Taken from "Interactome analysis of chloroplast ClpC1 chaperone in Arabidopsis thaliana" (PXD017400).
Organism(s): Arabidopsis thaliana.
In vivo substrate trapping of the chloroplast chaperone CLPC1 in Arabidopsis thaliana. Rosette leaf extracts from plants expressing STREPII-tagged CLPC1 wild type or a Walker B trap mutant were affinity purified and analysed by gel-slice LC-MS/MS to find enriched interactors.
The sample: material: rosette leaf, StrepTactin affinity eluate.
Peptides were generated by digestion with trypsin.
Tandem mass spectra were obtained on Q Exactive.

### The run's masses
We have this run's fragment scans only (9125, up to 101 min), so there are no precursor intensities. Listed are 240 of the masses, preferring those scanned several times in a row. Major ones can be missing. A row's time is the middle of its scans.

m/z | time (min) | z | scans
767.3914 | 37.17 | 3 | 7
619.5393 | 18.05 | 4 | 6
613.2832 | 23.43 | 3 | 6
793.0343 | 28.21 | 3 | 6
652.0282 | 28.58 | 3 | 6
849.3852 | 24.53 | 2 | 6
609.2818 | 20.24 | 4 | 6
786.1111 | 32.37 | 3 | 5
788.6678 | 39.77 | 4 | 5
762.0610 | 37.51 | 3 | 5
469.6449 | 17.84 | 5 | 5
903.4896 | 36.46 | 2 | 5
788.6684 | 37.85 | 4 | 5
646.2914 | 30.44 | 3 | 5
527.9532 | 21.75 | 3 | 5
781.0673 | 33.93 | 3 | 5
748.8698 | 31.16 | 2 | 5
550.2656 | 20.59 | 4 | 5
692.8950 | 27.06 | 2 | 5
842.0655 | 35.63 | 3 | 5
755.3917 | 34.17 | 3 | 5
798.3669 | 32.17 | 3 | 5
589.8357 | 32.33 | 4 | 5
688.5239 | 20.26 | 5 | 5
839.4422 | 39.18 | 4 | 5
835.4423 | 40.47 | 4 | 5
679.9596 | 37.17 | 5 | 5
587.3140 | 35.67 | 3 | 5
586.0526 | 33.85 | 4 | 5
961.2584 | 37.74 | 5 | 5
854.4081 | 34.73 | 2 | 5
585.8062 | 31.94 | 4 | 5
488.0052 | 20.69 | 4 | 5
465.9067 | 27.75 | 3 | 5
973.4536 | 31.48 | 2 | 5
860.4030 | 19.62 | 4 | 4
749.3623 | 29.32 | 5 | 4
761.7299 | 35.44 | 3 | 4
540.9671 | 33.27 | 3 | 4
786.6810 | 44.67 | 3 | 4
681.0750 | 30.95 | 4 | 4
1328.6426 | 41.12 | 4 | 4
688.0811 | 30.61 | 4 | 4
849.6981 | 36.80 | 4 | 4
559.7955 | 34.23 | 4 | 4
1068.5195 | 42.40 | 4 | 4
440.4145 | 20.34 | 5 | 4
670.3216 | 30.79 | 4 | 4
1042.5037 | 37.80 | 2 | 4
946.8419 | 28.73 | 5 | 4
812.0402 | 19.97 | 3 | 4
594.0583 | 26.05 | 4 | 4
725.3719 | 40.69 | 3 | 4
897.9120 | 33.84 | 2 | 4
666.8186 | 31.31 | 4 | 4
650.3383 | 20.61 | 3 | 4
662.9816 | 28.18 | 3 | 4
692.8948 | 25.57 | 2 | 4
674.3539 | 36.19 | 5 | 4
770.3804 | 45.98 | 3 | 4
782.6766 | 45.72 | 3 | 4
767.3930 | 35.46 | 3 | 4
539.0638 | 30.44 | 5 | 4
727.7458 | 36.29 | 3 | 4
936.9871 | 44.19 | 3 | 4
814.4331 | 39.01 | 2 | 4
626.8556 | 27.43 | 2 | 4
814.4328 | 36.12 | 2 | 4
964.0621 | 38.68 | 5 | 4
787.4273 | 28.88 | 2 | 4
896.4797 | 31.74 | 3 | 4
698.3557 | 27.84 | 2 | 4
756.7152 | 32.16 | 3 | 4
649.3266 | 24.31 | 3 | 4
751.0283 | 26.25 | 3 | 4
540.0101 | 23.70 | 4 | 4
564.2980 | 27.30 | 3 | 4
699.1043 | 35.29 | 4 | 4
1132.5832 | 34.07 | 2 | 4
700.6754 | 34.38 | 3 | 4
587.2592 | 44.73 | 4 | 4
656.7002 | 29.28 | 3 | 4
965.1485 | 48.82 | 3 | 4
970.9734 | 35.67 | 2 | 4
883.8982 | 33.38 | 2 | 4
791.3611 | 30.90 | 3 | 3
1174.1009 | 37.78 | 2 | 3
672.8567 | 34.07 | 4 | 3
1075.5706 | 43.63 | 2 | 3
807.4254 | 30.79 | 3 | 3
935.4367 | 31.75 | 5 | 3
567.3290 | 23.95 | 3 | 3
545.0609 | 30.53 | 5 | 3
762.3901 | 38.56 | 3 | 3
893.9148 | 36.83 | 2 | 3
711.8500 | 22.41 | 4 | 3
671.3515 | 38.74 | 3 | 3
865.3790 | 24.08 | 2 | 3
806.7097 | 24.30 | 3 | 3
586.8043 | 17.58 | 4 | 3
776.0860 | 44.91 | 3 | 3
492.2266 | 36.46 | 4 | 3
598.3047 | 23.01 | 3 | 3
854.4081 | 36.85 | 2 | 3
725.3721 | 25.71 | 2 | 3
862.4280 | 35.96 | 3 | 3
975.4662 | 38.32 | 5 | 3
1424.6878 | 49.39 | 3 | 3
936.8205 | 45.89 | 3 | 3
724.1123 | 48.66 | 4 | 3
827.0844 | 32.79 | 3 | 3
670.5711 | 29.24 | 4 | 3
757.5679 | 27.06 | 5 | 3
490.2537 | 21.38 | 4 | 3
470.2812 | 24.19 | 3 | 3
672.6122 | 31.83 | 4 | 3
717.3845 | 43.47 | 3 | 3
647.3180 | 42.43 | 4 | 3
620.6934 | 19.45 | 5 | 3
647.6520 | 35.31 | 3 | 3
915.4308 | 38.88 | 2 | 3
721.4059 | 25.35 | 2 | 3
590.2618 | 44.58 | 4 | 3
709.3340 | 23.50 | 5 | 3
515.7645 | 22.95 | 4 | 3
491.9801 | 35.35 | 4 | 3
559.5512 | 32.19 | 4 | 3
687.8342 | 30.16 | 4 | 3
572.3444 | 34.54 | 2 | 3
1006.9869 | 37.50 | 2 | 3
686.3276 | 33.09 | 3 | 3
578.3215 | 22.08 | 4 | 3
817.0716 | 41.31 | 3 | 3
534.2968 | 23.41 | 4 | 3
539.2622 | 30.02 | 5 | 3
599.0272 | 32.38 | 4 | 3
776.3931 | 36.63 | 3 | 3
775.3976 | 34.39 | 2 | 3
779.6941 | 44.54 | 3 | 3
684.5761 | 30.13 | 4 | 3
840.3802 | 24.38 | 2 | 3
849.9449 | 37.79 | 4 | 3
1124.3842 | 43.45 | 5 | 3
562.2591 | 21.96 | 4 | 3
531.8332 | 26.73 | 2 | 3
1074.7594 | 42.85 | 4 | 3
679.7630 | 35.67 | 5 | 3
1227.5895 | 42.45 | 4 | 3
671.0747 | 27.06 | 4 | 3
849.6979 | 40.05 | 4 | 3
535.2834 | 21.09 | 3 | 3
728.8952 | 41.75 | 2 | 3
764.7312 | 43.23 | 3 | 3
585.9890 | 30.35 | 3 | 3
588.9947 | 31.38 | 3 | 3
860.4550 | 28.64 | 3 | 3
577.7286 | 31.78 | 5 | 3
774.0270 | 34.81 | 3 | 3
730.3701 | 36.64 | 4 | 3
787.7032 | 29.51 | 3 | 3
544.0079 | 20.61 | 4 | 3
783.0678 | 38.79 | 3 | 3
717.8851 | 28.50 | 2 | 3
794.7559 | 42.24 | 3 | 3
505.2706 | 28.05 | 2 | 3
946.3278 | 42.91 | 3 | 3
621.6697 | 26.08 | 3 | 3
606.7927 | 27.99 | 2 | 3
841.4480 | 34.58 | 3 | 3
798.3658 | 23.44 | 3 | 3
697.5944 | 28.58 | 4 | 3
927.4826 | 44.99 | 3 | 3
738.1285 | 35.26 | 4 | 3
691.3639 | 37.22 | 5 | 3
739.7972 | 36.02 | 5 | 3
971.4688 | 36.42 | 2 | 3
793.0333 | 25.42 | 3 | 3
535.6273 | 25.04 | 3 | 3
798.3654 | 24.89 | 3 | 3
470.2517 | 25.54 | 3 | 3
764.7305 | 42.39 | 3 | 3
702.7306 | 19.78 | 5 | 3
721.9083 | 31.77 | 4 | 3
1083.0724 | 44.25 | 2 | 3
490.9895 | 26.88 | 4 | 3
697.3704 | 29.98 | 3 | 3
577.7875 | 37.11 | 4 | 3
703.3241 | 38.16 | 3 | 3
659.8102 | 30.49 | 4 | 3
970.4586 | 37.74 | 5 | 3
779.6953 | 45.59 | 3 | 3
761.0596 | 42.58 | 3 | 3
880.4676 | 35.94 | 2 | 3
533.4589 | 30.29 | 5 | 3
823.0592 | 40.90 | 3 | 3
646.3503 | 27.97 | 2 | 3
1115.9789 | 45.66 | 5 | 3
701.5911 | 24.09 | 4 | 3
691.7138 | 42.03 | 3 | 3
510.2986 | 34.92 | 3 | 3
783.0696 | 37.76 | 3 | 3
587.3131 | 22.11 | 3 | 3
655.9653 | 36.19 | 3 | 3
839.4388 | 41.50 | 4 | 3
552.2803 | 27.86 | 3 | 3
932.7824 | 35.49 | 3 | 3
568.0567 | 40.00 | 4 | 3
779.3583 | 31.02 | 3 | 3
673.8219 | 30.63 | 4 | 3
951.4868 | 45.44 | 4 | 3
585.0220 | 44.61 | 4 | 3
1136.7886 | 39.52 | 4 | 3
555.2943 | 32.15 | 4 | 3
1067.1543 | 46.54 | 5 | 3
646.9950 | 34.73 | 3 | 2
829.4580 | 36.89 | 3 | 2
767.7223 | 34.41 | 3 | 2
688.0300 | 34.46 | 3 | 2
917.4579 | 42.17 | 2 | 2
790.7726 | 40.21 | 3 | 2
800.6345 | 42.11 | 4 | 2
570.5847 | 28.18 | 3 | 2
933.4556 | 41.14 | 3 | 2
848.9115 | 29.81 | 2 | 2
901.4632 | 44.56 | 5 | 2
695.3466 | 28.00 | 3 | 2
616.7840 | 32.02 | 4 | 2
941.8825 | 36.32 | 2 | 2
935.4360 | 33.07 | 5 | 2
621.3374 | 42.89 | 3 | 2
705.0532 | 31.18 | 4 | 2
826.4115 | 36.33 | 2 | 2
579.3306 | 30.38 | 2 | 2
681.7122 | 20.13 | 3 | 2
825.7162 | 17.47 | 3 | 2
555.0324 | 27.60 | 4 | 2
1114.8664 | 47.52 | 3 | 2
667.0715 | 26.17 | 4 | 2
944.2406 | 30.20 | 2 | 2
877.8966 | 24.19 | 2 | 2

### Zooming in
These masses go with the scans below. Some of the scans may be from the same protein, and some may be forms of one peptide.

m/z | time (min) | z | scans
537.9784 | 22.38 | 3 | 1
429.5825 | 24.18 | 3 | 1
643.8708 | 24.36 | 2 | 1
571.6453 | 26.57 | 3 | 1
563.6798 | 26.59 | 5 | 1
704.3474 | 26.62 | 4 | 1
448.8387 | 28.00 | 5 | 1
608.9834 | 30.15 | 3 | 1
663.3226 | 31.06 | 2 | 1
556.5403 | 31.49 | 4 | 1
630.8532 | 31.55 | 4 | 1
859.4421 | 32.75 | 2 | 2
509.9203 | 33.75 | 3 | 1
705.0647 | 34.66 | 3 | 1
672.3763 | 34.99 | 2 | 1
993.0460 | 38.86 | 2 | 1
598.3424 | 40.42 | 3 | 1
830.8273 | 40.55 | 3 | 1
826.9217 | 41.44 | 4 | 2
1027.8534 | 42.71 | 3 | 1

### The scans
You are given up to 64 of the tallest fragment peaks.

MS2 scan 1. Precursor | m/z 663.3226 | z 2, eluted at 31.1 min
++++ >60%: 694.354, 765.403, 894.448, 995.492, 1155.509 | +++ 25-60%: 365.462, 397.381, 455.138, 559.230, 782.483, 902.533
Peptide call: AVC[Carbamidomethyl]TEAGMFALR
How sure: high, 90%
Peak assignments: 765.40: y(7) | 894.45: y(8) | 995.49: y(9) | 1155.51: y(10)

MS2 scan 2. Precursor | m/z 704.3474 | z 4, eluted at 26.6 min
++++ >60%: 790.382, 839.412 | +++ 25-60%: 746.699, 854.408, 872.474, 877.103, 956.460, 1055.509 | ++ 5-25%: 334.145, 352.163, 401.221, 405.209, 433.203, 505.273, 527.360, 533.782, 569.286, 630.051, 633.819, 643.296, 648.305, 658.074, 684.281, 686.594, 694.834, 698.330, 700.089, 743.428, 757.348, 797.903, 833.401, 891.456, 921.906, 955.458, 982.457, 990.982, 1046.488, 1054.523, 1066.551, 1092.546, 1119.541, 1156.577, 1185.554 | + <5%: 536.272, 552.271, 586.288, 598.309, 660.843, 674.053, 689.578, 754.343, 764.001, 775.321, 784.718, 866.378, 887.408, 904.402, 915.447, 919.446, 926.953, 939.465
Peptide call: ANLFMKEQEEKAEAEGHESEPIGLK
How sure: very high, 99%
Peak assignments: 505.27: y(9)++ | 527.36: y(5) | 533.78: y(10)++ | 598.31: y(11)++ | 633.82: y(12)++ | 648.31: b(17)+++ | 658.07: y(23)++++ | 698.33: y(13)++ | 700.09: precursor-NH3++++ | 743.43: y(7) | 746.70: y(20)+++ | 790.38: y(21)+++ | 797.90: y(15)++ | 833.40: b(22)+++ | 839.41: y(22)+++ | 872.47: y(8) | 877.10: y(23)+++ | 926.95: y(17)++ | 982.46: y(18)-NH3++ | 990.98: y(18)++ | 1046.49: y(19)-H2O++ | 1055.51: y(19)++ | 1066.55: y(10) | 1119.54: y(20)++
Likely co-fragmented peptide: SYTVTGVEM[Oxidation]FQK (2+, m/z 703.34): 552.27: b(5) | 854.41: y(7) | 955.46: y(8) | 1054.52: y(9)

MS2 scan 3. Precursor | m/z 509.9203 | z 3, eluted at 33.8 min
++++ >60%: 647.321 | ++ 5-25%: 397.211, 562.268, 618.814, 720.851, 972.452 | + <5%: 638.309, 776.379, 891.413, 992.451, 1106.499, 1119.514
Peptide call: SFGLNTDWREFR
How sure: high, 90%
Peak assignments: 397.21: y(5)++ | 562.27: y(8)++ | 618.81: y(9)++ | 638.31: y(10)-H2O++ | 647.32: y(10)++ | 720.85: y(11)++ | 776.38: y(5)-NH3 | 891.41: y(6)-NH3 | 992.45: y(7)-NH3 | 1106.50: y(8)-NH3

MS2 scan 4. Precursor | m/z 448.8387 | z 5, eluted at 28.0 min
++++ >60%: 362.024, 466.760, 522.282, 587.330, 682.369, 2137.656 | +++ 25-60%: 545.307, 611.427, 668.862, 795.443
Peptide call: QGEGLKQYYLQHIHELQR
How sure: high, 90%
Peak assignments: 466.76: y(7)++ | 522.28: y(8)-NH3++ | 545.31: y(4) | 587.33: y(9)++ | 668.86: y(10)++ | 682.37: y(5) | 795.44: y(6)

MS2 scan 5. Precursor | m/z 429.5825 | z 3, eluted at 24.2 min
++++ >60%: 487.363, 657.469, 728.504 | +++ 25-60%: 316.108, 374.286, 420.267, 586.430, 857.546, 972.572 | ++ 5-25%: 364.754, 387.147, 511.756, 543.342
Peptide call: NSLDEAAVLVKK
How sure: very high, 99%
Peak assignments: 364.75: y(7)++ | 420.27: y(8)-H2O++ | 487.36: y(4) | 543.34: y(10)++ | 586.43: y(5) | 657.47: y(6) | 728.50: y(7) | 857.55: y(8) | 972.57: y(9)

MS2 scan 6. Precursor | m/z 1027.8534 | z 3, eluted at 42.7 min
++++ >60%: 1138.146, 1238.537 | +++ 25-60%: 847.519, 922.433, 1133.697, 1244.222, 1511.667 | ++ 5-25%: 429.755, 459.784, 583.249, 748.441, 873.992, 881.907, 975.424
Peptide call: none found

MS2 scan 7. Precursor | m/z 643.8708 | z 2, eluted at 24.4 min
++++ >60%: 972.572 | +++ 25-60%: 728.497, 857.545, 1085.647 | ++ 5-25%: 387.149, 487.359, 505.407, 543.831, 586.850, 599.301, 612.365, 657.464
The same neutral mass as scan 5, in a different charge state and at about the same time. The peaks in common include that scan's y(4), y(6), y(7), y(8) and y(9).
Peptide call: NSLDEAAVLVKK
How sure: very high, 99%
Peak assignments: 387.15: internal DEAA | 487.36: y(4) | 586.85: y(11)++ | 657.46: y(6) | 728.50: y(7) | 857.55: y(8) | 972.57: y(9) | 1085.65: y(10)

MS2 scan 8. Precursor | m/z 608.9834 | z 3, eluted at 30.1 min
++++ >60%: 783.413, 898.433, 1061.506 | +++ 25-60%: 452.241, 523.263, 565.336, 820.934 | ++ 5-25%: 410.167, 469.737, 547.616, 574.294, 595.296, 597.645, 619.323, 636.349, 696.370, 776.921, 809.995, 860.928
Peptide call: NASHLLKYDSMLGTFK
How sure: very high, 99%
Peak assignments: 523.26: b(5) | 565.34: y(5) | 595.30: y(10)++ | 619.32: b(6)-NH3 | 636.35: b(6) | 696.37: y(6) | 776.92: y(13)++ | 783.41: y(7) | 898.43: y(8) | 1061.51: y(9)

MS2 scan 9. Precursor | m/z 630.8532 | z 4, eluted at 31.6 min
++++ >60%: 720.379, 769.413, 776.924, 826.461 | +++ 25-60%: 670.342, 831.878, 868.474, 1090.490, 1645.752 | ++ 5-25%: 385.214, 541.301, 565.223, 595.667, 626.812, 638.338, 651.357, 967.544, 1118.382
Peptide call: KDSPLEVVVLNDSGGVKNASHLLK picked at isotope +1
How sure: high, 90%
Peak assignments: 385.21: b(7)++ | 541.30: b(5) | 670.34: b(6) | 720.38: y(14)++ | 769.41: b(7) | 776.92: y(15)++ | 826.46: y(16)++ | 868.47: b(8) | 967.54: b(9)

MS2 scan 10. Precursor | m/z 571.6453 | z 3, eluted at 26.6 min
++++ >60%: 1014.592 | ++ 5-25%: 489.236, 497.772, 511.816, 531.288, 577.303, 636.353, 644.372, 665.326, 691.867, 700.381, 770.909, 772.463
Peptide call: EALQEQELKLEQVR
How sure: high, 90%
Peak assignments: 531.29: y(4) | 636.35: y(10)++ | 644.37: y(5) | 691.87: y(11)-NH3++ | 700.38: y(11)++ | 772.46: y(6) | 1014.59: y(8)

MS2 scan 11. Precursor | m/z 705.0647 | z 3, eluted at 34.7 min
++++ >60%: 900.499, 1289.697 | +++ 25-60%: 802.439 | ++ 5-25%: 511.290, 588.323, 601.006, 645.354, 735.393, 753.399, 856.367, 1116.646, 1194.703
Peptide call: SLIPVVTNPSTGLVFGNNRK
How sure: high, 90%
Peak assignments: 511.29: internal PVVTN | 588.32: y(5) | 645.35: y(12)++ | 735.39: y(6) | 802.44: y(15)++ | 900.50: y(17)++ | 1289.70: y(12)

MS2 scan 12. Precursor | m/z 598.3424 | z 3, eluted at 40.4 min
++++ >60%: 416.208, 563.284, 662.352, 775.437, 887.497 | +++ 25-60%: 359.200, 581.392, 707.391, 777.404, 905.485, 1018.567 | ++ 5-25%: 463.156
Peptide call: FKVQGFPTILVFGPDK
How sure: high, 90%
Peak assignments: 416.21: y(4) | 563.28: y(5) | 662.35: y(6) | 707.39: b(6) | 775.44: y(7) | 905.49: b(8) | 1018.57: b(9)

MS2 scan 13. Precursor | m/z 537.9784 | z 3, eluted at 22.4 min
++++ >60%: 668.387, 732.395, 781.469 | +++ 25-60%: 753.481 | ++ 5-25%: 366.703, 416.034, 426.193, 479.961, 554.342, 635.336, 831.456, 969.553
Peptide call: ARAAALNIVPTSTGAAK
How sure: high, 90%
Peak assignments: 366.70: y(8)++ | 554.34: b(6) | 635.34: y(7) | 668.39: b(7) | 732.40: y(8) | 781.47: b(8) | 831.46: y(9)

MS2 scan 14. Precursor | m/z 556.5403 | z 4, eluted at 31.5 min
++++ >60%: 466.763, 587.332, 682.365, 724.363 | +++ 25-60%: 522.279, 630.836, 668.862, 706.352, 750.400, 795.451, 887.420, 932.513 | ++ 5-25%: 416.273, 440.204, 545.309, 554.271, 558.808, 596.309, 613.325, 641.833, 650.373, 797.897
Relative to scan 4, the neutral mass is about 17.03 Da lighter. Recurring here: scan 4's y(4), y(5), y(6), y(7)++, y(9)++ and y(10)++.
Peptide call: [Gln->pyro-Glu]-QGEGLKQYYLQHIHELQR
How sure: high, 90%
Peak assignments: 466.76: y(7)++ | 522.28: y(8)-NH3++ | 545.31: y(4) | 587.33: y(9)++ | 596.31: b(6) | 668.86: y(10)++ | 682.37: y(5) | 706.35: b(7)-H2O | 724.36: b(7) | 750.40: y(11)++ | 795.45: y(6) | 887.42: b(8) | 932.51: y(7)

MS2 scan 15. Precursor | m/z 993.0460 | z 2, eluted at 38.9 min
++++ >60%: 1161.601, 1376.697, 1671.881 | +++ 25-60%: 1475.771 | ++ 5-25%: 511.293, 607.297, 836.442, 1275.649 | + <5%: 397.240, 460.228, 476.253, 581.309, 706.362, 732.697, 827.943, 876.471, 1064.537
Compared with scan 11, the neutral mass is about 128.09 Da lighter. Shifted by that mass, divided by the ion's charge: scan 11's y(5) to 460.23 (y(4) here), y(6) to 607.30 (y(5) here), y(12) to 1161.60 (y(11) here), y(12)++ to 581.31 (y(11)++ here), y(17)++ to 836.44 (y(16)++ here).
Peptide call: SLIPVVTNPSTGLVFGNNR
How sure: very high, 99%
Peak assignments: 460.23: y(4) | 581.31: y(11)++ | 607.30: y(5) | 706.36: y(6) | 827.94: y(16)-NH3++ | 836.44: y(16)++ | 876.47: y(8) | 1064.54: y(10) | 1161.60: y(11) | 1275.65: y(12) | 1376.70: y(13) | 1475.77: y(14) | 1671.88: y(16)

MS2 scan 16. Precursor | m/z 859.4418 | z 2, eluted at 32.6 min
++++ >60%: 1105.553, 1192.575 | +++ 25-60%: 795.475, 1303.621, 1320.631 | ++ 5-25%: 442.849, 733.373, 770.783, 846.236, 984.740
Peptide call: LNAVQSPFQDAESIAK
How sure: high, 90%
Peak assignments: 733.37: y(7) | 1105.55: y(10) | 1192.58: y(11) | 1303.62: y(12)-NH3 | 1320.63: y(12)

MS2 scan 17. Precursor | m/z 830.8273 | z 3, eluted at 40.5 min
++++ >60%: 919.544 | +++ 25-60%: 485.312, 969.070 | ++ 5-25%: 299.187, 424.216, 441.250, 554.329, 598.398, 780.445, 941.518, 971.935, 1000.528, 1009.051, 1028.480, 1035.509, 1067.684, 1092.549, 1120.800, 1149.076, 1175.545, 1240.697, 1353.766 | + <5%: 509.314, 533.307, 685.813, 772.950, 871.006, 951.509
Peptide call: AAALNIVPTSTGAAK[Carbamidomethyl]AVSLVLPQLK
How sure: very low, 35%
Close rivals: none of these (moderate, 65%)
Peak assignments: 424.22: b(5)-NH3 | 441.25: b(5) | 485.31: y(4) | 554.33: b(6) | 598.40: y(5) | 871.01: y(17)++ | 919.54: y(18)++ | 969.07: y(19)++ | 1067.68: y(10)

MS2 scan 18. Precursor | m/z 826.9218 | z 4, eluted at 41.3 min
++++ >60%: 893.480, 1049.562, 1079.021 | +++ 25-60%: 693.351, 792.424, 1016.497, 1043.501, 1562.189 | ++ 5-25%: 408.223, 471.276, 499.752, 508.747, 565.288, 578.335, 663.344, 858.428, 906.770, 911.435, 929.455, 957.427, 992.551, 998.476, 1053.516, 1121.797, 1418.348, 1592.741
Peptide call: LSEKEAEAASLAEDAQQKADAVGVTVDGLFNK
How sure: high, 90%
Peak assignments: 408.22: y(3) | 499.75: b(10)-H2O++ | 508.75: b(10)++ | 565.29: b(11)++ | 578.34: y(5) | 693.35: y(6) | 792.42: y(7) | 858.43: b(8) | 893.48: y(8) | 911.44: b(9)-H2O | 929.46: b(9) | 992.55: y(9) | 998.48: b(10)-H2O | 1016.50: b(10) | 1043.50: b(20)++ | 1049.56: y(10) | 1053.52: b(31)+++ | 1079.02: b(21)++

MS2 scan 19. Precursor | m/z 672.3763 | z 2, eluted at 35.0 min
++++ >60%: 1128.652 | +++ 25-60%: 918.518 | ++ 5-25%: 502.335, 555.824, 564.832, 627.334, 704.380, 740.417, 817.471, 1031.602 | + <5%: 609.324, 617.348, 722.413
Peptide call: SQPLTISDLIEK
How sure: very high, 99%
Peak assignments: 555.82: y(10)-H2O++ | 564.83: y(10)++ | 617.35: y(5) | 627.33: internal PLTISD | 704.38: y(6) | 817.47: y(7) | 918.52: y(8) | 1031.60: y(9) | 1128.65: y(10)

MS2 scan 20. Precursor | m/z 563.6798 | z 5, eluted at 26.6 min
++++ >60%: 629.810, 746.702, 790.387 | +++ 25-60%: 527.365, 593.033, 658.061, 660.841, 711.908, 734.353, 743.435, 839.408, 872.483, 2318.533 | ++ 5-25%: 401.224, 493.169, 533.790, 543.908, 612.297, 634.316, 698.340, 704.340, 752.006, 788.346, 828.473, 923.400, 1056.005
The same neutral mass as scan 2, in a different charge state and at about the same time. The peaks in common include scan 2's y(5), y(7), y(8), y(10)++, y(13)++, y(20)+++, y(21)+++ and y(22)+++.
Peptide call: ANLFMKEQEEKAEAEGHESEPIGLK
How sure: high, 90%
Peak assignments: 527.37: y(5) | 533.79: y(10)++ | 698.34: y(13)++ | 743.44: y(7) | 746.70: y(20)+++ | 790.39: y(21)+++ | 839.41: y(22)+++ | 872.48: y(8)

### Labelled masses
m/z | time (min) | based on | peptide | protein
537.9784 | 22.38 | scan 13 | ARAAALNIVPTSTGAAK | GAPB (or a close relative)
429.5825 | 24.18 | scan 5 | NSLDEAAVLVKK | F14M2.10
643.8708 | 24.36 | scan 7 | NSLDEAAVLVKK | F14M2.10
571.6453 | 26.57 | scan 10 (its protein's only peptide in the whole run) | EALQEQELKLEQVR | At3g26990 (Q66GK1) (rests on one peptide)
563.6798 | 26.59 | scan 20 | ANLFMKEQEEKAEAEGHESEPIGLK | F14M2.10
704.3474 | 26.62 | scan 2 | ANLFMKEQEEKAEAEGHESEPIGLK | F14M2.10
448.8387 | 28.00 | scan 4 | QGEGLKQYYLQHIHELQR | RPT6A
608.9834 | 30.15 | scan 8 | NASHLLKYDSMLGTFK | GAPB
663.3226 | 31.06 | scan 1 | AVC[Carbamidomethyl]TEAGMFALR | RPT6A (or a close relative)
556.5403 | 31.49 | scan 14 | [Gln->pyro-Glu]-QGEGLKQYYLQHIHELQR | RPT6A
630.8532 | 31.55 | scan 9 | KDSPLEVVVLNDSGGVKNASHLLK picked at isotope +1 | GAPB
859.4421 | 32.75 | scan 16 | LNAVQSPFQDAESIAK | PTAC16
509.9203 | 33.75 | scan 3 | SFGLNTDWREFR | F14M2.10
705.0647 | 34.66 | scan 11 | SLIPVVTNPSTGLVFGNNRK | PTAC16
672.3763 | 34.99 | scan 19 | SQPLTISDLIEK | PTAC16
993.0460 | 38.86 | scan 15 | SLIPVVTNPSTGLVFGNNR | PTAC16
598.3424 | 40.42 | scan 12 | FKVQGFPTILVFGPDK | PDIL2-3
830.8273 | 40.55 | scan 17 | AAALNIVPTSTGAAK[Carbamidomethyl]AVSLVLPQLK (only a guess) | GAPB, if the peptide is right
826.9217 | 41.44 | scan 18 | LSEKEAEAASLAEDAQQKADAVGVTVDGLFNK | PTAC16
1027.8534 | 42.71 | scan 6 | not assigned | -

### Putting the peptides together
- Scans 1, 4 and 14: 2 peptides of 26S proteasome regulatory subunit 8 homolog A (RPT6A, Q9C5U3). These scans cover residues 28-45 and 374-385 of its 419 residues. 1 of the peptides could also come from a close relative.
- Scans 2, 3, 5, 7 and 20: 3 peptides of F14M2.10 protein (F14M2.10, Q9LQ30). These scans cover residues 108-144 and 258-269 of its 341 residues.
- Scans 8, 9 and 13: 3 peptides of Glyceraldehyde-3-phosphate dehydrogenase GAPB, chloroplastic (GAPB, P25857). These scans cover residues 104-136 and 281-297 of its 447 residues. 1 of the peptides could also come from a close relative. Scan 17 may belong here too.
- Scans 11, 15, 16, 18 and 19: 5 peptides of Protein PLASTID TRANSCRIPTIONALLY ACTIVE 16, chloroplastic (PTAC16, Q9STF2). These scans cover residues 69-88, 149-164, 237-248 and 386-417 of its 510 residues.